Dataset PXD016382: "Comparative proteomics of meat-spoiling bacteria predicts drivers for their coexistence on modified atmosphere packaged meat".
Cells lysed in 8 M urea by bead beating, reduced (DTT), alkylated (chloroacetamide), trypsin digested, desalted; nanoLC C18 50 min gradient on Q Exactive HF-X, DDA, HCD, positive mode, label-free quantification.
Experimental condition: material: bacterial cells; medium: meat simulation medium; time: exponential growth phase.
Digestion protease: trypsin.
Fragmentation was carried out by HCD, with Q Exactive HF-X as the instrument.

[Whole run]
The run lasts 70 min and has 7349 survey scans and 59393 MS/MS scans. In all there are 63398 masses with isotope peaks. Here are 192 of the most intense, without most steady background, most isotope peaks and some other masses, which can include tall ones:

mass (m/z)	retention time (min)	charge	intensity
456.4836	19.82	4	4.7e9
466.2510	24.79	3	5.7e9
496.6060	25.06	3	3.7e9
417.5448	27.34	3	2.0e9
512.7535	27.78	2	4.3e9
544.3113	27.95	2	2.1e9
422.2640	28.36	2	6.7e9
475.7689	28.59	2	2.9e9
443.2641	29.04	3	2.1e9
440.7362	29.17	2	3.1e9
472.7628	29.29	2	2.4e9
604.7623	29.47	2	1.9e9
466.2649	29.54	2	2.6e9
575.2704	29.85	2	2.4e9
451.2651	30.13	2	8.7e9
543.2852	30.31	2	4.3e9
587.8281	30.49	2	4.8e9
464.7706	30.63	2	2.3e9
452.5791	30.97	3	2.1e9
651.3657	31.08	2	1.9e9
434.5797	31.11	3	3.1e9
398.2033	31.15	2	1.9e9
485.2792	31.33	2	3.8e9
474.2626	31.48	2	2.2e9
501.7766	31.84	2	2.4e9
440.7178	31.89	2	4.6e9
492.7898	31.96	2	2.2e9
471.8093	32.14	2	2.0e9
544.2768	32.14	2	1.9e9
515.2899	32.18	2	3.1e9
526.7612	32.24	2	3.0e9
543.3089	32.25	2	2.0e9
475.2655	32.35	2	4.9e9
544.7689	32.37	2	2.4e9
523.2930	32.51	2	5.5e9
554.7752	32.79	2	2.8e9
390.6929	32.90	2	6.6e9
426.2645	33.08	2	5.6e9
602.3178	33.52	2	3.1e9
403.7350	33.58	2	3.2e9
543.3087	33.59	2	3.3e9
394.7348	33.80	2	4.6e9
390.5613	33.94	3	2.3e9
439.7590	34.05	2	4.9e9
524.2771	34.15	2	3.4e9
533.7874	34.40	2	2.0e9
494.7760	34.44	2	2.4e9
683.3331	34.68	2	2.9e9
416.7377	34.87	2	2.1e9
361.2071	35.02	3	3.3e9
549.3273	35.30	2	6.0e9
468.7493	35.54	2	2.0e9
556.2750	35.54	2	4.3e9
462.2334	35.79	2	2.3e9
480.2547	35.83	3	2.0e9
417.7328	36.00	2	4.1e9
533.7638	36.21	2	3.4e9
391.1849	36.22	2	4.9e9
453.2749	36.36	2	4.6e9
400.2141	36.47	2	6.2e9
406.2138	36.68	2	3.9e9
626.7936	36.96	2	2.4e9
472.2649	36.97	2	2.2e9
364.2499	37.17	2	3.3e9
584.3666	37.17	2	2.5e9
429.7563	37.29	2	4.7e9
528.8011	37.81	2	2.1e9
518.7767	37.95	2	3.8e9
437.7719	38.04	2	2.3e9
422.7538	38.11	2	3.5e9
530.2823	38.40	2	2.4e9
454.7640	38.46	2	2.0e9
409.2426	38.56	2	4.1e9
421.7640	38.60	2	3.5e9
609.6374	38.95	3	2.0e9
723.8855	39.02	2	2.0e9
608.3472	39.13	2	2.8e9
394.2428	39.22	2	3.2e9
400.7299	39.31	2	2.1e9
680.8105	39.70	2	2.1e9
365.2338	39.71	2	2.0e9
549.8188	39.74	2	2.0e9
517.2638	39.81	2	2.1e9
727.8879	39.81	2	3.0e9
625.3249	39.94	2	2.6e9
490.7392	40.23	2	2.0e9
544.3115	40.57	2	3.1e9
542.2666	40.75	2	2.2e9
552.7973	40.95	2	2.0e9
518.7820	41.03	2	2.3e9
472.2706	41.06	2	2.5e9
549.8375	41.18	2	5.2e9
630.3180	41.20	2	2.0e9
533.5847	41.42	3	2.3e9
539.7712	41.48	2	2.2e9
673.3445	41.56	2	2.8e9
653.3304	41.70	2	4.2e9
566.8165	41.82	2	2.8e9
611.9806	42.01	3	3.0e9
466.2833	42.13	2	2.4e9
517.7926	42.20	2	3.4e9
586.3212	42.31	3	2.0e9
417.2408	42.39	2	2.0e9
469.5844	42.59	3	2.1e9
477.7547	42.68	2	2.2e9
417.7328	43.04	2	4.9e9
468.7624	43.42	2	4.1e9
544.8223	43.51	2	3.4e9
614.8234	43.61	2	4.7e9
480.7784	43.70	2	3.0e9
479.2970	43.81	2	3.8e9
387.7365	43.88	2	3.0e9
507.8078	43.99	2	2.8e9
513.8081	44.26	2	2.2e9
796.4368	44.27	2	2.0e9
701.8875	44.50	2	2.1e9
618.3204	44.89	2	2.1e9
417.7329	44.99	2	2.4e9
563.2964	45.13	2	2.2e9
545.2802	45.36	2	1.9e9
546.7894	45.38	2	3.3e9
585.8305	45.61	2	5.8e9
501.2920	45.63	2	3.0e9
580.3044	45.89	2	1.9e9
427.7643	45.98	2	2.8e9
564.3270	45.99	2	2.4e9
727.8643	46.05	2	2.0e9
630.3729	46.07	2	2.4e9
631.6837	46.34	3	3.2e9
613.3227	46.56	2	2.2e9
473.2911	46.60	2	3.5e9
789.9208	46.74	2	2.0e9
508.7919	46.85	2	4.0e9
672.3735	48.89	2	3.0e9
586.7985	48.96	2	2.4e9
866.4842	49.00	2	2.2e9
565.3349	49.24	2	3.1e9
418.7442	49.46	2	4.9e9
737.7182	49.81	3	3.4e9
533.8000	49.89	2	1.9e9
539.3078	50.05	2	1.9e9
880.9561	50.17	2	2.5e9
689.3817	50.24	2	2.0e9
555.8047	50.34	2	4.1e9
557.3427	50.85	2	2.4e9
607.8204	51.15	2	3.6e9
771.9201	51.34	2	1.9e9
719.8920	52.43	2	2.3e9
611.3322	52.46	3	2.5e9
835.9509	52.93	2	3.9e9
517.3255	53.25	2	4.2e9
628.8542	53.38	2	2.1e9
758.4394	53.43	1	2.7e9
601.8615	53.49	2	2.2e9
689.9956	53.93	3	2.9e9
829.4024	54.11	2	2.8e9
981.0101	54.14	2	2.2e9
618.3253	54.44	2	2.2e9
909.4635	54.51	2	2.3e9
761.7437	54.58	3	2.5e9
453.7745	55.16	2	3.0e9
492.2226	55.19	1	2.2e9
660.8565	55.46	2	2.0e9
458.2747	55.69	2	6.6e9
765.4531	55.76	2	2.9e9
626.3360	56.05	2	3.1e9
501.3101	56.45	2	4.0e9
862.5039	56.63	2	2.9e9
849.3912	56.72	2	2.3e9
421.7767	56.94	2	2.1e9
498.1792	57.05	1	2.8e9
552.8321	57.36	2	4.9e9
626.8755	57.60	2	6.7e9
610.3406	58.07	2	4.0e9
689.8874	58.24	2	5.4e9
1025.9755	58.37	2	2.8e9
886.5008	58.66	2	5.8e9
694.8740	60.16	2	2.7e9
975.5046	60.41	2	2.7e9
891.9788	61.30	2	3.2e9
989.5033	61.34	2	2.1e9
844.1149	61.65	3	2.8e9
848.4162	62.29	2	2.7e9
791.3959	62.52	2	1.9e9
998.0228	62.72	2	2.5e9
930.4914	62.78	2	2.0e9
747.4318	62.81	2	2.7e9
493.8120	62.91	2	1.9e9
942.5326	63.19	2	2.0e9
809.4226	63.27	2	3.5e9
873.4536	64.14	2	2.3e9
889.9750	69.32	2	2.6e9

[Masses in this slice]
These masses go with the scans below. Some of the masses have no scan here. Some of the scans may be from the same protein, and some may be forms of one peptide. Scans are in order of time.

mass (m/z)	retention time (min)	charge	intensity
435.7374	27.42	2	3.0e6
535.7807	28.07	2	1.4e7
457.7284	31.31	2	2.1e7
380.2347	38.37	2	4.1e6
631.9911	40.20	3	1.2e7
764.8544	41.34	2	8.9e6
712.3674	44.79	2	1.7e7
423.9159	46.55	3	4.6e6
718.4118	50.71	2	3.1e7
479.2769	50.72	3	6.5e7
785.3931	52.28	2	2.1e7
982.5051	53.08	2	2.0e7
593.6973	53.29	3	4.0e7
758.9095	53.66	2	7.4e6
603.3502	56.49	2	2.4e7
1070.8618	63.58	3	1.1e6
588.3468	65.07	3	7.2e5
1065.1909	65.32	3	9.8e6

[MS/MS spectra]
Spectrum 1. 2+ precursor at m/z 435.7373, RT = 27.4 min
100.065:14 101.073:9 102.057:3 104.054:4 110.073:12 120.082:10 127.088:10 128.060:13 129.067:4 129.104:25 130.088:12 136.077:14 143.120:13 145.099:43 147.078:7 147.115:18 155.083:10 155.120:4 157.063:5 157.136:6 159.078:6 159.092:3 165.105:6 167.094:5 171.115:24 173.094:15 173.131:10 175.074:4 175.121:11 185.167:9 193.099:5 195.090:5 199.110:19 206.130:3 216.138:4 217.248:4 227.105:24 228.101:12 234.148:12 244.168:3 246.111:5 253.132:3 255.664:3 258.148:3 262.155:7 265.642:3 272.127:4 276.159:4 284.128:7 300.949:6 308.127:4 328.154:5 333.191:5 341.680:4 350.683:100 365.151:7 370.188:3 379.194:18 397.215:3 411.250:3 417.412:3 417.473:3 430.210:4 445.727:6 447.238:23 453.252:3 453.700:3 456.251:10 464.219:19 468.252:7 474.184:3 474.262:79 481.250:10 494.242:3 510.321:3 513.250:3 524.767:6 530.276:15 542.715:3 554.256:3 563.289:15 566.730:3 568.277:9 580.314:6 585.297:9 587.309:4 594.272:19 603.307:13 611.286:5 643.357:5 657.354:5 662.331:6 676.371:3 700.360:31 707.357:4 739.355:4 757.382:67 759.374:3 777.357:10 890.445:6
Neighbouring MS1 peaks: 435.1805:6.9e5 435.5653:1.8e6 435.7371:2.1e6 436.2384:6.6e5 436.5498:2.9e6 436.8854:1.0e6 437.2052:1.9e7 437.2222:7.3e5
Assignments:
147.12	y1 +K
276.16	y2 +E
474.26	y4 +PT
603.31	y5 +E
700.36	y6 +P
350.68	y6^2+
757.38	y7 +G
379.19	y7^2+
171.12	b2 +LG
397.22	b4 +PE
129.10	y1-H2O
130.09	y1-NH3
258.15	y2-H2O
456.25	y4-H2O
585.30	y5-H2O
341.68	y6-H2O^2+
370.19	y7-H2O^2+
143.12	a2
284.13	internal GPE
328.15	internal EPT
554.26	internal PEPTE
102.06	immonium E
Ranking:
1. LGPEPTEK: almost certain, 99%
Source protein: Formamidopyrimidine-DNA glycosylase (mutM, A0A9Q3XUE7)

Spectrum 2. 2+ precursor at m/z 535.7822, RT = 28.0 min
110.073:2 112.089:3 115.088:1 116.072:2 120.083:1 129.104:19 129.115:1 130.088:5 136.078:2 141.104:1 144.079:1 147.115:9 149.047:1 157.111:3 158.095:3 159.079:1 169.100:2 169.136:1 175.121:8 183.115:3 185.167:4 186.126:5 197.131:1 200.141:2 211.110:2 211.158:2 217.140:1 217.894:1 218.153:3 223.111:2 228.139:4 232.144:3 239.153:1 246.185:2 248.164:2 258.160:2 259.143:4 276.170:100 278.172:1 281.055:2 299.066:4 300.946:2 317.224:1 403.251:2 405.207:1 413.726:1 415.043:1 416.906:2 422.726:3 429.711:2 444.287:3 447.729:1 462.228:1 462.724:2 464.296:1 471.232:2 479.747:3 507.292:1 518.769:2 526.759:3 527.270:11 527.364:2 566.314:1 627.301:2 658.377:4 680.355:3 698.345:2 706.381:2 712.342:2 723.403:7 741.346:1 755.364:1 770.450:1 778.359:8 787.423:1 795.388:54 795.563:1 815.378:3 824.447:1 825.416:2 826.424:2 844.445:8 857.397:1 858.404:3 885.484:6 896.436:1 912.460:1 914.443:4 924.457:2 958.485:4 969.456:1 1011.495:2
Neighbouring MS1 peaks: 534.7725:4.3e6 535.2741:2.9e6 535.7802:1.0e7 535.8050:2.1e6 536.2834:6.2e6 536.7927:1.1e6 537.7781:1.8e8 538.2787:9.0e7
Assignments:
175.12	y1 +R
276.17	y2 +T
815.38	y6
914.44	y7 +V
403.25	b3 +RVF
566.31	b4 +Y
680.36	b5 +N
795.39	b6 +D
896.44	b7 +T
157.11	y1-H2O
158.10	y1-NH3
258.16	y2-H2O
259.14	y2-NH3
239.15	b2-NH3
778.36	b6-NH3
129.12	a1
527.27	parent-NH3^2+
112.09	immonium R-NH3
120.08	immonium F
136.08	immonium Y
Ranking:
1. RVFYNDTR: almost certain, 99%
Source protein: Formamidopyrimidine-DNA glycosylase (mutM, A0A9Q3XUE7)
Likely interfering peptide: LNGEGHFVAK, charge 2, m/z 536.29; its peaks: y1 147.12, y2 218.15, b2 228.14, y3 317.22, y4 464.30, y6 658.38, y7 787.42, y8 844.45, y9 958.49

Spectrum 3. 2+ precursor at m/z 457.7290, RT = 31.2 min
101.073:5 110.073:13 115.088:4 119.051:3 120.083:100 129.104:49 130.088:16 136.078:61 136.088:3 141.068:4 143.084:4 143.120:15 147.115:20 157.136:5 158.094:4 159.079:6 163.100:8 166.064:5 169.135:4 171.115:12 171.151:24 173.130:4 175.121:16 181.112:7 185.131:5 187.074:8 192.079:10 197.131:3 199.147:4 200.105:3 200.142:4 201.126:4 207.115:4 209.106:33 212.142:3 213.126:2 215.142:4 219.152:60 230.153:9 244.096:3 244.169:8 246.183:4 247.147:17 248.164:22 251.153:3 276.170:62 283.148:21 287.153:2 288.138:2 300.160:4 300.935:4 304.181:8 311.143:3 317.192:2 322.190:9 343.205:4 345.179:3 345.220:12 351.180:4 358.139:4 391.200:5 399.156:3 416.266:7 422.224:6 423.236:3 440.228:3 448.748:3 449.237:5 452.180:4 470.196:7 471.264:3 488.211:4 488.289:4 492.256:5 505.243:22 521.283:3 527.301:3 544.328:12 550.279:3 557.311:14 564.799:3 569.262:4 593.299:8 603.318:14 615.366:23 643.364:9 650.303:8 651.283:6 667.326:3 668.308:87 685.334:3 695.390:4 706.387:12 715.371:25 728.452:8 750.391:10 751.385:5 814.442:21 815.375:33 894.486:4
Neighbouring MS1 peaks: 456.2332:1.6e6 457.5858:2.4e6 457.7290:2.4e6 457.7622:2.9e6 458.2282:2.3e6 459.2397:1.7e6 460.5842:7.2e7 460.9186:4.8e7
Relative to scan 2, this peptide measures about 156.11 Da lighter. Recurring here: scan 2's y1, y2 and y6. Moved by the same mass: scan 2's b3 to 247.15 (b2 here).
Assignments:
175.12	y1 +R
276.17	y2 +T
391.20	y3 +D
505.24	y4 +N
668.31	y5 +Y
815.38	y6 +F
247.15	b2 +VF
158.09	y1-NH3
488.21	y4-NH3
650.30	y5-H2O
651.28	y5-NH3
219.15	a2
283.15	internal FY-CO
311.14	internal FY
120.08	immonium F
136.08	immonium Y
Ranking:
1. VFYNDTR: almost certain, 99%
Source protein: Formamidopyrimidine-DNA glycosylase (mutM, A0A9Q3XUE7)
Likely interfering peptide: GEIAQVAAR, charge 2, m/z 457.76; its peaks: b2 187.07, b3 300.16, y4 416.27, y5 544.33, y6 615.37, y7 728.45

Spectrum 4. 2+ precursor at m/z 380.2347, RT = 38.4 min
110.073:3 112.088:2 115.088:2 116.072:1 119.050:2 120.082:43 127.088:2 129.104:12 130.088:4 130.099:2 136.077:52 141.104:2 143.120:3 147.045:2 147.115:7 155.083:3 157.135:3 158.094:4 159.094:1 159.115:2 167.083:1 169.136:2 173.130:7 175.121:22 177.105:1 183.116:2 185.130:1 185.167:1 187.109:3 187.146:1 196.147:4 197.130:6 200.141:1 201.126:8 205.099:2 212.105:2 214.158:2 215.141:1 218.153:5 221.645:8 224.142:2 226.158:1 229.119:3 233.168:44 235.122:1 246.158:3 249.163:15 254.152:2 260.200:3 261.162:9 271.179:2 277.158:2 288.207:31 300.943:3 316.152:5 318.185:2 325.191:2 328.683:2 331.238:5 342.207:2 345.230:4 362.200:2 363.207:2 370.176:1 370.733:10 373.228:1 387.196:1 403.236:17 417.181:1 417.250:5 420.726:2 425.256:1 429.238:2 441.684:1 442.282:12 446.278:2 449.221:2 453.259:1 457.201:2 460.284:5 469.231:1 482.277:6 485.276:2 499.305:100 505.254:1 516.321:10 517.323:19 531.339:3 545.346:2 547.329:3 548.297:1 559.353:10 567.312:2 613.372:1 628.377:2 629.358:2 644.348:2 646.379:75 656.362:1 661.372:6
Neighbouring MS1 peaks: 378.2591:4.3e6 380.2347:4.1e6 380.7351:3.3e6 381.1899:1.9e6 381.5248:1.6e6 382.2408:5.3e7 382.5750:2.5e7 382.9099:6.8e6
Assignments:
175.12	y1 +R
246.16	y2 +A
345.23	y3 +V
442.28	y4 +P
221.65	y4^2+
499.31	y5 +G
646.38	y6 +F
261.16	b2 +IF
318.19	b3 +G
158.09	y1-NH3
425.26	y4-NH3
482.28	y5-NH3
233.17	a2
127.09	internal GP-CO
155.08	internal GP
169.14	internal PV-CO
177.11	internal FG-CO
197.13	internal PV
205.10	internal FG
254.15	internal GPV
325.19	internal GPVA
112.09	immonium R-NH3
120.08	immonium F
Ranking:
1. IFGPVAR: almost certain, 99%
Source protein: Large ribosomal subunit protein uL14 (rplN, A0A9Q3XTV0)

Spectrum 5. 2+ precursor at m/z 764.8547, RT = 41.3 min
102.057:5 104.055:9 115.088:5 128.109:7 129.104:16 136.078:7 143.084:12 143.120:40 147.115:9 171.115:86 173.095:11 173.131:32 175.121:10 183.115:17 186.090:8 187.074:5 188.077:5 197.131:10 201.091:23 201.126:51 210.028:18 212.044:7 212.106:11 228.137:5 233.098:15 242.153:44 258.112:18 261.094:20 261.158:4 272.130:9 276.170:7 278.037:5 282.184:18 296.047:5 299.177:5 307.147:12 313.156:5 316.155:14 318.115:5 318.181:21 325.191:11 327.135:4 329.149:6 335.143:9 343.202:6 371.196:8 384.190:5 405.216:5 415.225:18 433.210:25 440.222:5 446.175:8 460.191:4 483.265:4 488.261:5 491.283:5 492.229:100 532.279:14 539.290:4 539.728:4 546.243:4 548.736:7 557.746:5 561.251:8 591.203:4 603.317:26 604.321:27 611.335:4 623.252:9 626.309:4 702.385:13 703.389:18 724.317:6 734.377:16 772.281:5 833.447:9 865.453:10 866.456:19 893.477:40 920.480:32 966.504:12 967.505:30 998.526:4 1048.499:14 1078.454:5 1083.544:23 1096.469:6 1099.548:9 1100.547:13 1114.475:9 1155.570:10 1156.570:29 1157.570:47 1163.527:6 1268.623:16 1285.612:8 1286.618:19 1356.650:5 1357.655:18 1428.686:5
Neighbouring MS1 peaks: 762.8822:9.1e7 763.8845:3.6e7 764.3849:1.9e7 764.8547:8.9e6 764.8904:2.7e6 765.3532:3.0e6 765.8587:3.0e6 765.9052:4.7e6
Assignments:
175.12	y1 +R
276.17	y2 +T
405.22	y3 +E
734.38	y6 +ESI
833.45	y7 +V
920.48	y8 +S
1083.54	y9 +Y
1268.62	y11 +GQ
261.09	b2 +ME
318.12	b3 +G
446.18	b4 +Q
626.31	y11-NH3^2+
233.10	a2
102.06	immonium E
104.06	immonium M
136.08	immonium Y
Ranking:
1. MEGQYSVESIETR: highly likely, 90%
Source protein: Formamidopyrimidine-DNA glycosylase (mutM, A0A9Q3XUE7)

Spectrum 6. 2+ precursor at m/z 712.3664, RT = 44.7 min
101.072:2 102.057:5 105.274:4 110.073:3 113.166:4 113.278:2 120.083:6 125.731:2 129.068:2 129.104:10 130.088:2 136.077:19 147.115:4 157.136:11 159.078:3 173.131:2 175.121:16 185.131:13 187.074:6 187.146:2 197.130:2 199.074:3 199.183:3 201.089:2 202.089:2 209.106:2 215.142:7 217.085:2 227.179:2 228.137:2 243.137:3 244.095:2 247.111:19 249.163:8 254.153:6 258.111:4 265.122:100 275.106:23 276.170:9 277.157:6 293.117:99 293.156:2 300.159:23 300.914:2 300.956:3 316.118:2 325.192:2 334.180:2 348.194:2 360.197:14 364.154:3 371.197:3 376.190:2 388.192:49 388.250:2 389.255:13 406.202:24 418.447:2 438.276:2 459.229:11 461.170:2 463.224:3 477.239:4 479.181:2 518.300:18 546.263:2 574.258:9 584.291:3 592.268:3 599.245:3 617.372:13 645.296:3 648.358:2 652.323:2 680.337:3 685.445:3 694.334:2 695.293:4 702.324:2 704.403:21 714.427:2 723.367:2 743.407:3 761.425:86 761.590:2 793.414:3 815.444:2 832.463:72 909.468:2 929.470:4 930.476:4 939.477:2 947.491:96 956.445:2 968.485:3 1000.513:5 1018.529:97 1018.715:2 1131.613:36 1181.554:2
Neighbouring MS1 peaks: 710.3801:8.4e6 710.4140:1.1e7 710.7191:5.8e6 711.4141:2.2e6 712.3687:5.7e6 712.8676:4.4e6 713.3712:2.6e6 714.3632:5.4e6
Assignments:
175.12	y1 +R
276.17	y2 +T
389.26	y3 +L
518.30	y4 +E
617.37	y5 +V
704.40	y6 +S
761.43	y7 +G
832.46	y8 +A
947.49	y9 +D
1018.53	y10 +A
1131.61	y11 +L
293.12	b2 +EY
406.20	b3 +L
477.24	b4 +A
592.27	b5 +D
743.41	y7-H2O
1000.51	y10-H2O
275.11	b2-H2O
388.19	b3-H2O
459.23	b4-H2O
574.26	b5-H2O
645.30	b6-H2O
702.32	b7-H2O
102.06	a1
265.12	a2
101.07	internal AG-CO
129.07	internal AG
157.14	internal LA-CO
159.08	internal AD-CO
185.13	internal LA
187.07	internal AD
187.15	internal LT-CO
197.13	internal LT-H2O
215.14	internal LT
243.14	internal EL
244.10	internal DAG
249.16	internal YL-CO
258.11	internal ADA
277.16	internal YL
300.16	internal LAD
348.19	internal YLA
371.20	internal LADA
463.22	internal YLAD
136.08	immonium Y
Ranking:
1. EYLADAGSVELTR: almost certain, 99%
Source protein: Protease HtpX homolog (htpX, A0A9Q3XW13)

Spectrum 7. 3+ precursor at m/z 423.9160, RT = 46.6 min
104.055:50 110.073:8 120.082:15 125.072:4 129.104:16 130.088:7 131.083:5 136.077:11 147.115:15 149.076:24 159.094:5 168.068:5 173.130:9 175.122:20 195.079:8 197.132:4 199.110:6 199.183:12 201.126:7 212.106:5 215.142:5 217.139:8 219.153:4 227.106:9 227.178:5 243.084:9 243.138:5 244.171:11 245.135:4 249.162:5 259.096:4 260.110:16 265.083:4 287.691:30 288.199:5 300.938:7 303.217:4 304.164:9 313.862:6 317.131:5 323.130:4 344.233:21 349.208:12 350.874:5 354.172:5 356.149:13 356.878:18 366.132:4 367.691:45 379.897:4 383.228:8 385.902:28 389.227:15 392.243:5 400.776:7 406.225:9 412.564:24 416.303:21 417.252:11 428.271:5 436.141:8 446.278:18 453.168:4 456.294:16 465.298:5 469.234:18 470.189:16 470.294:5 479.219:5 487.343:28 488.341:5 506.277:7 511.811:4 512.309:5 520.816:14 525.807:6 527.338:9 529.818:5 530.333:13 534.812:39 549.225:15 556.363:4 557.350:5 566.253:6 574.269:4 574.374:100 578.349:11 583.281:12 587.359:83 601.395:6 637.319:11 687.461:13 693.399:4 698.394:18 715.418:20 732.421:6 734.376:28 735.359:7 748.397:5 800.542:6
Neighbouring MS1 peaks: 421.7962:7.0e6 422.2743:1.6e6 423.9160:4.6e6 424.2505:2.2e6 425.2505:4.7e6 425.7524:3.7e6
Assignments:
147.12	y1 +K
303.22	y2 +R
416.30	y3 +L
487.34	y4 +A
244.17	y4^2+
574.37	y5 +S
287.69	y5^2+
687.46	y6 +I
344.23	y6^2+
800.54	y7 +L
400.78	y7^2+
465.30	y8^2+ +E
529.82	y9^2+ +E
578.35	y10^2+ +P
385.90	y10^3+
212.11	b2 +NP
470.19	b4 +EE
583.28	b5 +L
129.10	y1-H2O
130.09	y1-NH3
556.36	y5-H2O
557.35	y5-NH3
456.29	y8-H2O^2+
520.82	y9-H2O^2+
195.08	b2-NH3
453.17	b4-NH3
566.25	b5-NH3
356.15	internal PEE
469.23	internal PEEL
Ranking:
1. NPEELISALRK: almost certain, 99%
Source protein: Protease HtpX homolog (htpX, A0A9Q3XW13)

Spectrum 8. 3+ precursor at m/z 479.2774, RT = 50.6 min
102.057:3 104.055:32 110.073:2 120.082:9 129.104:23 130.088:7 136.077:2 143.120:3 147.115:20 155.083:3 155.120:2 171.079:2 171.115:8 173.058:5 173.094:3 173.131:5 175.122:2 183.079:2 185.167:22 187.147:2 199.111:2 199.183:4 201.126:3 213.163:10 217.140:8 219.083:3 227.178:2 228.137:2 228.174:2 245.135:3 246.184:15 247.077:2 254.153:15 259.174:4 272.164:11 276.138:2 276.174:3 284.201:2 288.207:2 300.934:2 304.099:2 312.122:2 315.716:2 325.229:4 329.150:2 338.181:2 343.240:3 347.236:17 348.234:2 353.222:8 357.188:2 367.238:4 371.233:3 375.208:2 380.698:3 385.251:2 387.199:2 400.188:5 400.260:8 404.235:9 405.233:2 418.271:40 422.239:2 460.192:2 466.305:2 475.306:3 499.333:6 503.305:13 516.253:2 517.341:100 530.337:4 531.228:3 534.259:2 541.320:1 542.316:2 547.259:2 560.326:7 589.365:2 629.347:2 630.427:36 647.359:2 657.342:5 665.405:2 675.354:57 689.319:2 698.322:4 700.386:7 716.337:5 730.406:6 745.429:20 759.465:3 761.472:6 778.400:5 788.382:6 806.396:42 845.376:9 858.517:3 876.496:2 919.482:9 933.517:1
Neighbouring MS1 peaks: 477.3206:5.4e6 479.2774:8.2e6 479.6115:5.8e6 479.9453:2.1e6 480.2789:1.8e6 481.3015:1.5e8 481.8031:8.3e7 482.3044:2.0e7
Assignments:
147.12	y1 +K
246.18	y2 +V
347.24	y3 +T
418.27	y4 +A
517.34	y5 +V
259.17	y5^2+
630.43	y6 +I
315.72	y6^2+
761.47	y7 +M
876.50	y8 +D
933.52	y9 +G
276.17	b2 +KF
404.24	b4 +AG
503.31	b5 +V
560.33	b6 +G
675.35	b7 +D
338.18	b7^2+
806.40	b8 +M
919.48	b9 +I
129.10	y1-H2O
130.09	y1-NH3
228.17	y2-H2O
400.26	y4-H2O
201.13	y4-NH3^2+
499.33	y5-H2O
542.32	b6-H2O
657.34	b7-H2O
788.38	b8-H2O
475.31	a5
647.36	a7
778.40	a8
143.12	internal VA-CO
155.08	internal AT-H2O
171.12	internal VA
173.06	internal GD
173.09	internal AT
185.17	internal IV-CO
213.16	internal IV
217.14	internal MI-CO
219.08	internal DM-CO
228.14	internal AGV
245.14	internal MI
247.08	internal DM
254.15	internal VAT-H2O
272.16	internal VAT
276.14	internal FAG
284.20	internal IVA
304.10	internal GDM
329.15	internal GVGD
371.23	internal VATV
375.21	internal FAGV
385.25	internal IVAT
104.06	immonium M
120.08	immonium F
Ranking:
1. KFAGVGDMIVATVK: almost certain, 99%
Source protein: Large ribosomal subunit protein uL14 (rplN, A0A9Q3XTV0)

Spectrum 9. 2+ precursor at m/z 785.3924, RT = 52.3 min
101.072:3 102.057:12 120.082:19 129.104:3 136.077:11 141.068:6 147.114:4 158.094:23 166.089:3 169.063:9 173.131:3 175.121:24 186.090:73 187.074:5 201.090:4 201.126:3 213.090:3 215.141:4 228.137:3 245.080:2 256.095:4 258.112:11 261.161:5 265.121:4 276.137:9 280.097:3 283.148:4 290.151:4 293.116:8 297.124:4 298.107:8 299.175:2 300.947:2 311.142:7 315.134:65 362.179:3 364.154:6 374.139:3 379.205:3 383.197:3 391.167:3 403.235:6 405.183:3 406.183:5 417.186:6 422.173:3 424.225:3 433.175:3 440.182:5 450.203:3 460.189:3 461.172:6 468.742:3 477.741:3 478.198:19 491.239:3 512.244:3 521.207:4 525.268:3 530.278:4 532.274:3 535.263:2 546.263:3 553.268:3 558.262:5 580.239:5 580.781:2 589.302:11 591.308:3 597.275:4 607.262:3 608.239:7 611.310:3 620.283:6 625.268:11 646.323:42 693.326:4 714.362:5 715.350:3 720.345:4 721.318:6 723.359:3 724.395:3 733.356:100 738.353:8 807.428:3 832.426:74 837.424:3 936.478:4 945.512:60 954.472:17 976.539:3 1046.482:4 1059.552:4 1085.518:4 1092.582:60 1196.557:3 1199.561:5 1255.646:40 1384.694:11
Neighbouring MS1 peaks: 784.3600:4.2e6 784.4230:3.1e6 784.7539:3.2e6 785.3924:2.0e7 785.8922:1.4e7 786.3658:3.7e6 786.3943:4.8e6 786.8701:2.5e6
Assignments:
175.12	y1 +R
290.15	y2 +D
403.24	y3 +L
532.27	y4 +E
589.30	y5 +G
646.32	y6 +G
733.36	y7 +S
832.43	y8 +V
945.51	y9 +L
1092.58	y10 +F
1255.65	y11 +Y
1384.69	y12 +E
186.09	b2 +NA
315.13	b3 +E
478.20	b4 +Y
625.27	b5 +F
738.35	b6 +L
837.42	b7 +V
715.35	y7-H2O
169.06	b2-NH3
297.12	b3-H2O
298.11	b3-NH3
460.19	b4-H2O
461.17	b4-NH3
607.26	b5-H2O
608.24	b5-NH3
720.35	b6-H2O
158.09	a2
450.20	a4
597.28	a5
187.07	internal GE
201.09	internal AE
261.16	internal FL
265.12	internal EY-CO
283.15	internal YF-CO
293.12	internal EY
311.14	internal YF
364.15	internal AEY
424.23	internal YFL
102.06	immonium E
120.08	immonium F
136.08	immonium Y
Ranking:
1. NAEYFLVSGGELDR: almost certain, 99%
Source protein: Cys-tRNA(Pro)/Cys-tRNA(Cys) deacylase (C122C_1578, A0A9Q3SVC5)

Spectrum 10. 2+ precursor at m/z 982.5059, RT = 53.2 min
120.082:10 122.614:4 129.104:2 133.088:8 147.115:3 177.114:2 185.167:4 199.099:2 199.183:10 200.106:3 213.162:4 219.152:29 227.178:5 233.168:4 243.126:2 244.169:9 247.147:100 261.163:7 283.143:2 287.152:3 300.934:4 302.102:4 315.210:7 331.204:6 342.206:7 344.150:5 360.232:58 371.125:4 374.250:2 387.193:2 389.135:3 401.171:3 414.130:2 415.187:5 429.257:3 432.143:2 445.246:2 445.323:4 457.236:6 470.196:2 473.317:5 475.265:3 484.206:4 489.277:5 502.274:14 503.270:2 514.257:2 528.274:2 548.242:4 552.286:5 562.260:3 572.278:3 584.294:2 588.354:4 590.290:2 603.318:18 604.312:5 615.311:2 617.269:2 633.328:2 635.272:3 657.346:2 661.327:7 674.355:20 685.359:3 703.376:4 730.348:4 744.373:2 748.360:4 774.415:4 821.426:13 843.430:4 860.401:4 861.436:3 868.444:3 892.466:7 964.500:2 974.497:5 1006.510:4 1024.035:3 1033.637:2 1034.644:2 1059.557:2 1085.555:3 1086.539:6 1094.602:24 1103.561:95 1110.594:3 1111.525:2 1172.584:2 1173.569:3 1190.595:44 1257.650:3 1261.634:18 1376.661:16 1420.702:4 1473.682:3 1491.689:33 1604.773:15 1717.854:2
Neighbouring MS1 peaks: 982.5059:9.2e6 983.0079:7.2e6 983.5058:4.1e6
Assignments:
147.12	y1 +K
244.17	y2 +P
331.20	y3 +S
445.25	y4 +N
502.27	y5 +G
603.32	y6 +T
674.36	y7 +A
821.43	y8 +F
892.47	y9 +A
1006.51	y10 +N
1103.56	y11 +P
552.29	y11^2+
1190.60	y12 +S
1261.63	y13 +A
1376.66	y14 +D
1491.69	y15 +D
1604.77	y16 +I
1717.85	y17 +I
247.15	b2 +VF
360.23	b3 +I
473.32	b4 +I
703.38	b6 +DD
774.42	b7 +A
129.10	y1-H2O
1085.56	y11-H2O
1086.54	y11-NH3
1172.58	y12-H2O
1173.57	y12-NH3
1473.68	y15-H2O
685.36	b6-H2O
843.43	b8-H2O
219.15	a2
445.32	a4
199.18	internal II-CO
227.18	internal II
233.17	internal FI-CO
261.16	internal FI
283.14	internal PNA
302.10	internal DDA
342.21	internal IID
344.15	internal IDD
374.25	internal FII
389.14	internal DDAS
415.19	internal IDDA
457.24	internal IIDD
489.28	internal FIID
120.08	immonium F
Ranking:
1. VFIIDDASPNAFATGNSPK: almost certain, 99%
Source protein: Protease HtpX homolog (htpX, A0A9Q3XW13)

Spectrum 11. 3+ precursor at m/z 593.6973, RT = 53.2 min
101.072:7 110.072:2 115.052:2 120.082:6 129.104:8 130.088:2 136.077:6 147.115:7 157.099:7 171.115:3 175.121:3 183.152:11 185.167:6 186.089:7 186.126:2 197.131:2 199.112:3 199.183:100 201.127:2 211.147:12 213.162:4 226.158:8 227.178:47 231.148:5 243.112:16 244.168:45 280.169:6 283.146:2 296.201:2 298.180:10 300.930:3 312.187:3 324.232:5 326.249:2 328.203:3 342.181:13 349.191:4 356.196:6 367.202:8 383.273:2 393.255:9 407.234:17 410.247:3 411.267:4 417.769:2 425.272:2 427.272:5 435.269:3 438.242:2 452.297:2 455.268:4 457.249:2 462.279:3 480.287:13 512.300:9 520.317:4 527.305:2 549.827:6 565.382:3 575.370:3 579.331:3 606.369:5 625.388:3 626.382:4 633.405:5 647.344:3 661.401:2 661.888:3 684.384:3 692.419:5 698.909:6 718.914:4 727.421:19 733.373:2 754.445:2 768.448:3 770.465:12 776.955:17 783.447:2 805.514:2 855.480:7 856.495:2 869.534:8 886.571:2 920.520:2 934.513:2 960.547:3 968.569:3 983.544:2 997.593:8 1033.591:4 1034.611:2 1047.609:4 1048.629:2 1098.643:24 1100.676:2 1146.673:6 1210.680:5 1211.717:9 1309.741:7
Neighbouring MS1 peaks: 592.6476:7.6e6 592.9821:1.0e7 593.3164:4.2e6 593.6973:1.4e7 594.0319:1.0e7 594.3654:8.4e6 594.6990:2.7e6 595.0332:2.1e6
Assignments:
147.12	y1 +K
244.17	y2 +P
407.23	y3 +Y
520.32	y4 +L
633.41	y5 +L
770.47	y6 +H
869.53	y7 +V
435.27	y7^2+
997.59	y8 +Q
1098.64	y9 +T
549.83	y9^2+
606.37	y10^2+ +I
698.91	y12^2+ +GQ
727.42	y13^2+ +G
776.96	y14^2+ +V
227.18	b2 +LI
326.25	b3 +V
383.27	b4 +G
1146.67	b11
129.10	y1-H2O
130.09	y1-NH3
226.16	y2-H2O
661.89	y11-NH3^2+
199.18	a2
115.05	internal GG
157.10	internal VG
185.17	internal IV-CO
186.09	internal GQ
213.16	internal IV
243.11	internal GGQ
342.18	internal VGGQ
356.20	internal GGQI
527.31	internal HLLY
101.07	immonium Q
110.07	immonium H
136.08	immonium Y
Ranking:
1. LIVGGQITQVHLLYPK: almost certain, 99%
Source protein: Formamidopyrimidine-DNA glycosylase (mutM, A0A9Q3XUE7)

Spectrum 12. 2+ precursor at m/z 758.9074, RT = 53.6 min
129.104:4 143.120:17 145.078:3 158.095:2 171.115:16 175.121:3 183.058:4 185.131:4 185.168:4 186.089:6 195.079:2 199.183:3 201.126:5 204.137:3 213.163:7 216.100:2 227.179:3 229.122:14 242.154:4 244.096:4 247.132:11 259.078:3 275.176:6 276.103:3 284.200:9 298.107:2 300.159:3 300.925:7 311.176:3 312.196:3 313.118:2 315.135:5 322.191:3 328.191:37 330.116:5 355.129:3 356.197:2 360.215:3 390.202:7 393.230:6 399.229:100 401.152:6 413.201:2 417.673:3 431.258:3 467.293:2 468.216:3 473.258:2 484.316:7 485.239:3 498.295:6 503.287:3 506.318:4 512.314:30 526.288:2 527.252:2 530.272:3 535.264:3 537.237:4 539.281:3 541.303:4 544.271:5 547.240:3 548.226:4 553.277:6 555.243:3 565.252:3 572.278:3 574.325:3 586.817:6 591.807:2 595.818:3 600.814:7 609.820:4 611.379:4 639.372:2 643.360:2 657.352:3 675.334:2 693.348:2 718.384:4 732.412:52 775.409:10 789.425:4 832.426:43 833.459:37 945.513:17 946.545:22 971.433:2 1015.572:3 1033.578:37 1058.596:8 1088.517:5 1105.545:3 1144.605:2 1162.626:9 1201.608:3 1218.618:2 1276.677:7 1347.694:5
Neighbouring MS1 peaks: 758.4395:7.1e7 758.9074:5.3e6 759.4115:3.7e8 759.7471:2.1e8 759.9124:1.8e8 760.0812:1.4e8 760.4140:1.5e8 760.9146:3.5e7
Assignments: none made
Ranking: unassigned

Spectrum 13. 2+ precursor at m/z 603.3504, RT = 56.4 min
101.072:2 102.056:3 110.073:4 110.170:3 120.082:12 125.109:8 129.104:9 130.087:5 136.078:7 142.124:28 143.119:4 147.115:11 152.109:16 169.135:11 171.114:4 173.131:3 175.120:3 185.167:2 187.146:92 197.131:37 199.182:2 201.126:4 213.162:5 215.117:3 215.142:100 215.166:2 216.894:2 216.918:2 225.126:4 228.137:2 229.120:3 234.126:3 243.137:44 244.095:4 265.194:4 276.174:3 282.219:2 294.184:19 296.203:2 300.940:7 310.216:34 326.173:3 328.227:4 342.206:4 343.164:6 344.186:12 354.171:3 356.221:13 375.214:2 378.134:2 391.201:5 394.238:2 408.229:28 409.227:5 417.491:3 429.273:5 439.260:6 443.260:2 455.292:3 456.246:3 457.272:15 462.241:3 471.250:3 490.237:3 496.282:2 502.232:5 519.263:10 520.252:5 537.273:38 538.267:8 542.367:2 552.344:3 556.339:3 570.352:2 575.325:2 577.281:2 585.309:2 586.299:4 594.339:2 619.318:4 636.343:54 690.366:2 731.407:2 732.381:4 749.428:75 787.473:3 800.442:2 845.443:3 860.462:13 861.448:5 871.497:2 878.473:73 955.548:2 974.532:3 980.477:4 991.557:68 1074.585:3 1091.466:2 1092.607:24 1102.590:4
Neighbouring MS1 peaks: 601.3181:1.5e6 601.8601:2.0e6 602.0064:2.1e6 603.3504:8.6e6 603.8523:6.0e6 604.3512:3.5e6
Assignments:
147.12	y1 +K
294.18	y2 +F
408.23	y3 +N
537.27	y4 +E
636.34	y5 +V
749.43	y6 +L
375.21	y6^2+
878.47	y7 +E
991.56	y8 +L
496.28	y8^2+
1092.61	y9 +T
215.14	b2 +LT
328.23	b3 +L
457.27	b4 +E
570.35	b5 +L
129.10	y1-H2O
130.09	y1-NH3
276.17	y2-H2O
391.20	y3-NH3
519.26	y4-H2O
619.32	y5-NH3
860.46	y7-H2O
861.45	y7-NH3
974.53	y8-NH3
197.13	b2-H2O
310.22	b3-H2O
439.26	b4-H2O
552.34	b5-H2O
187.15	a2
429.27	a4
594.34	parent-H2O^2+
185.17	internal LV-CO
201.13	internal VE-CO
213.16	internal LV
225.13	internal LE-H2O
229.12	internal VE
243.14	internal LE
244.10	internal EN
326.17	internal TLE-H2O
342.21	internal ELV
343.16	internal VEN
344.19	internal TLE
356.22	internal LEL
455.29	internal LELV
471.25	internal ELVE
490.24	internal VENF
102.06	immonium E
120.08	immonium F
Ranking:
1. LTLELVENFK: almost certain, 99%
Source protein: YutD family protein (KIJ12_02595, A0A9Q3XSX2)

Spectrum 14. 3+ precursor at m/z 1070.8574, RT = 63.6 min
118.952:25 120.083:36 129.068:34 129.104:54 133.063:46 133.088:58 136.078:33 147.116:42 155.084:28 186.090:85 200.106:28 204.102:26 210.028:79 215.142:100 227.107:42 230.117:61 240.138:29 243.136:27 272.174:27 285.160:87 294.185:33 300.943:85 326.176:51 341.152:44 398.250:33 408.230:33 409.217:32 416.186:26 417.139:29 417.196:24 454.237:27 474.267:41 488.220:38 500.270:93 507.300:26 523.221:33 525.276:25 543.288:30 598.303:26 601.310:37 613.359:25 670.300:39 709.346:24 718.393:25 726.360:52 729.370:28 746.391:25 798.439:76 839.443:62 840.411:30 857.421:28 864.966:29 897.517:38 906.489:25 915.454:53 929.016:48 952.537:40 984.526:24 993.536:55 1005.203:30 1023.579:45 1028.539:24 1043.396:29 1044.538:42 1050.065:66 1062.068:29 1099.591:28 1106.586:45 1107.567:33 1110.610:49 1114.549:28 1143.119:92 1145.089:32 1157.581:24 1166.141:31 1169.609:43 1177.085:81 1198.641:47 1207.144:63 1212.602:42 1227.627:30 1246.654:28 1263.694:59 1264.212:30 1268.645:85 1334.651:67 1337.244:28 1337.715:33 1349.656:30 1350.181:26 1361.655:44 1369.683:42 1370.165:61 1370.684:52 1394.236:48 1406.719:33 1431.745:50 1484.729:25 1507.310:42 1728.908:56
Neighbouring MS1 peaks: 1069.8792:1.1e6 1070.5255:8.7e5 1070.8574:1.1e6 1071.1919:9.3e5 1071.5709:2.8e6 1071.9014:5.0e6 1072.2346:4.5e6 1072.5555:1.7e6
Assignments:
272.17	y2 +PR
500.27	y4 +PM
613.36	y5 +L
798.44	y7 +GQ
897.52	y8 +V
1028.54	y9 +M
1099.59	y10 +A
1361.66	y12 +DM(+15.99)
1177.09	y20^2+
1212.60	y21^2+ +A
1369.68	y24^2+ +ADQ
243.14	b2 +EI
543.29	b5 +TQA
857.42	b8 +DQA
326.18	b3-H2O
454.24	b4-H2O
525.28	b5-H2O
215.14	a2
Ranking:
1. EITQADQAPELWHTVEDM(+15.99)AMVGQLPMPR as its M+1 isotope: more likely than not, 80%
2. EITQADQAPELWHTVEDMAM(+15.99)VGQLPMPR as its M+1 isotope: less likely, 5%
Source protein: Protease HtpX homolog (htpX, A0A9Q3XW13)

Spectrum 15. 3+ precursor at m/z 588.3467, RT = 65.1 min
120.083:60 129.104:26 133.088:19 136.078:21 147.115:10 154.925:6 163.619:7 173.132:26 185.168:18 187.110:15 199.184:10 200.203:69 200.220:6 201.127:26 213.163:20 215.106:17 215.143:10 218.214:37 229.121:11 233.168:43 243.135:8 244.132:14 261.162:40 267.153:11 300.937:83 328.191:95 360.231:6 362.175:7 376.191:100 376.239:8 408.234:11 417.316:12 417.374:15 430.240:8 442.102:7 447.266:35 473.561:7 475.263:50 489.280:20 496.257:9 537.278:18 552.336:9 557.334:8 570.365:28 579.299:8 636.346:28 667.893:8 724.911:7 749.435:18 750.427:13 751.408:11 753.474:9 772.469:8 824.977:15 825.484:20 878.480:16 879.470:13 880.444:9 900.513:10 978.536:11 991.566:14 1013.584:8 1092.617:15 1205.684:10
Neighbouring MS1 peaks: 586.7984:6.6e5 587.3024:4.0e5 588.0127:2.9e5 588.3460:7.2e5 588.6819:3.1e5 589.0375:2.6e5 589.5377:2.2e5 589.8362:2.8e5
Assignments:
147.12	y1 +K
408.23	y3 +NF
537.28	y4 +E
636.35	y5 +V
749.44	y6 +L
878.48	y7 +E
991.57	y8 +L
1092.62	y9 +T
1205.68	y10 +L
724.91	y12^2+ +DK
824.98	y14^2+ +SI
201.13	b2 +IS
557.33	b5 +IDK
1013.58	b9
129.10	y1-H2O
753.47	b7-H2O
173.13	a2
120.08	immonium F
825.48	y14^2+ iso1
Ranking:
1. ISIDKLTLELVENFK as its M+1 isotope: highly likely, 95%
Source protein: YutD family protein (KIJ12_02595, A0A9Q3XSX2)

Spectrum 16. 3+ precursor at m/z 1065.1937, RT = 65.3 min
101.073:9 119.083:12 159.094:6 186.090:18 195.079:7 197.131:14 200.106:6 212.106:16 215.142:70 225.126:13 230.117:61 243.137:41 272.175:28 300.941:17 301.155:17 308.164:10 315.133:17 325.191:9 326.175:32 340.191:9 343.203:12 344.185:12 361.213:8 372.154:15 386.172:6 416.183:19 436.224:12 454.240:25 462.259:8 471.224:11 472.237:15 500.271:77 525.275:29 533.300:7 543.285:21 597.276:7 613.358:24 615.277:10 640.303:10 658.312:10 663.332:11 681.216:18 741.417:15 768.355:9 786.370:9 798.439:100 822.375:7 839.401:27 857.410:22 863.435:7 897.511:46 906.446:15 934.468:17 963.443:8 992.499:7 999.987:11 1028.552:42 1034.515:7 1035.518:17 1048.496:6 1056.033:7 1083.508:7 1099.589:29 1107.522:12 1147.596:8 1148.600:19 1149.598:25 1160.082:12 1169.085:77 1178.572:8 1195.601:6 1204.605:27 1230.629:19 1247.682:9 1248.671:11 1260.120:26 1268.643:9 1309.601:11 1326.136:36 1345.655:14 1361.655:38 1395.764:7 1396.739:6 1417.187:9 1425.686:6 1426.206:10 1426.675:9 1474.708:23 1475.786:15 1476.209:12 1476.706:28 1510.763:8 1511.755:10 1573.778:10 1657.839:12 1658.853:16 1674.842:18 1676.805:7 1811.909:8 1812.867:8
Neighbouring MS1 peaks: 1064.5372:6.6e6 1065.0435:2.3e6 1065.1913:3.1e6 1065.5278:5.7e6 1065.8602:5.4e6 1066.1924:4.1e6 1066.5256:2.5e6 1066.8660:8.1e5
Assignments:
272.18	y2 +PR
500.27	y4 +PM
613.36	y5 +L
741.42	y6 +Q
798.44	y7 +G
897.51	y8 +V
1028.55	y9 +M
1099.59	y10 +A
1230.63	y11 +M
1345.66	y12 +D
1474.71	y13 +E
1573.78	y14 +V
1674.84	y15 +T
1811.91	y16 +H
906.45	y16^2+
1056.03	y18^2+ +LW
1169.09	y20^2+ +PE
1204.61	y21^2+ +A
1268.64	y22^2+ +Q
1326.14	y23^2+ +D
1361.66	y24^2+ +A
1425.69	y25^2+ +Q
1476.21	y26^2+ +T
243.14	b2 +EI
344.19	b3 +T
543.29	b5 +QA
658.31	b6 +D
786.37	b7 +Q
857.41	b8 +A
1083.51	b10 +PE
1160.08	y20-H2O^2+
1195.60	y21-H2O^2+
1260.12	y22-NH3^2+
1417.19	y25-NH3^2+
225.13	b2-H2O
326.18	b3-H2O
454.24	b4-H2O
525.28	b5-H2O
640.30	b6-H2O
768.36	b7-H2O
839.40	b8-H2O
1178.57	b11-H2O
215.14	a2
186.09	internal GQ
200.11	internal QA
212.11	internal TQ-H2O
230.12	internal TQ
301.16	internal TQA
315.13	internal QAD
325.19	internal ITQ-H2O
340.19	internal PEL
343.20	internal ITQ
386.17	internal ADQA
416.18	internal TQAD
663.33	internal PELWH
101.07	immonium Q
159.09	immonium W
1476.71	y26^2+ iso1
Ranking:
1. EITQADQAPELWHTVEDMAMVGQLPMPR: almost certain, 99%
Source protein: Protease HtpX homolog (htpX, A0A9Q3XW13)

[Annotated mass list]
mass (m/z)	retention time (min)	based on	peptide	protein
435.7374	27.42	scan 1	LGPEPTEK	mutM
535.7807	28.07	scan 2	RVFYNDTR	mutM
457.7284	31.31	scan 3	VFYNDTR	mutM
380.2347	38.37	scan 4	IFGPVAR	rplN
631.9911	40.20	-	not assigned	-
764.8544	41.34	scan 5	MEGQYSVESIETR	mutM
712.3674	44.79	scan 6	EYLADAGSVELTR	htpX
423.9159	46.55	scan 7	NPEELISALRK	htpX
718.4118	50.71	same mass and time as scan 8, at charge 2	KFAGVGDMIVATVK	rplN
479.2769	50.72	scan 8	KFAGVGDMIVATVK	rplN
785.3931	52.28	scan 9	NAEYFLVSGGELDR	Cys-tRNA(Pro)/Cys-tRNA(Cys) deacylase (A0A9Q3SVC5)
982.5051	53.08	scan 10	VFIIDDASPNAFATGNSPK	htpX
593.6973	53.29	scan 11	LIVGGQITQVHLLYPK	mutM
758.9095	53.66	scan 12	not assigned	-
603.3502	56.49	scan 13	LTLELVENFK	YutD family protein (A0A9Q3XSX2)
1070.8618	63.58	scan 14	EITQADQAPELWHTVEDM(+15.99)AMVGQLPMPR as its M+1 isotope (site uncertain)	htpX
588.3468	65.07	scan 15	ISIDKLTLELVENFK as its M+1 isotope	YutD family protein (A0A9Q3XSX2)
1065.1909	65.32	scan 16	EITQADQAPELWHTVEDMAMVGQLPMPR	htpX

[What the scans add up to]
- Scans 1, 2, 3, 5 and 11: 5 peptides of Formamidopyrimidine-DNA glycosylase (mutM, A0A9Q3XUE7). These scans cover residues 17-32, 76-88, 104-111 and 134-141 of its 287 residues.
- Scans 4 and 8: 2 peptides of Large ribosomal subunit protein uL14 (rplN, A0A9Q3XTV0). These scans cover residues 31-44 and 98-104 of its 122 residues.
- Scans 6, 7, 10, 14 and 16: 4 peptides of Protease HtpX homolog (htpX, A0A9Q3XW13). These scans cover residues 73-119 and 230-253 of its 299 residues.
- Scans 13 and 15: 2 peptides of YutD family protein (KIJ12_02595, A0A9Q3XSX2). These scans cover residues 30-44 of its 176 residues.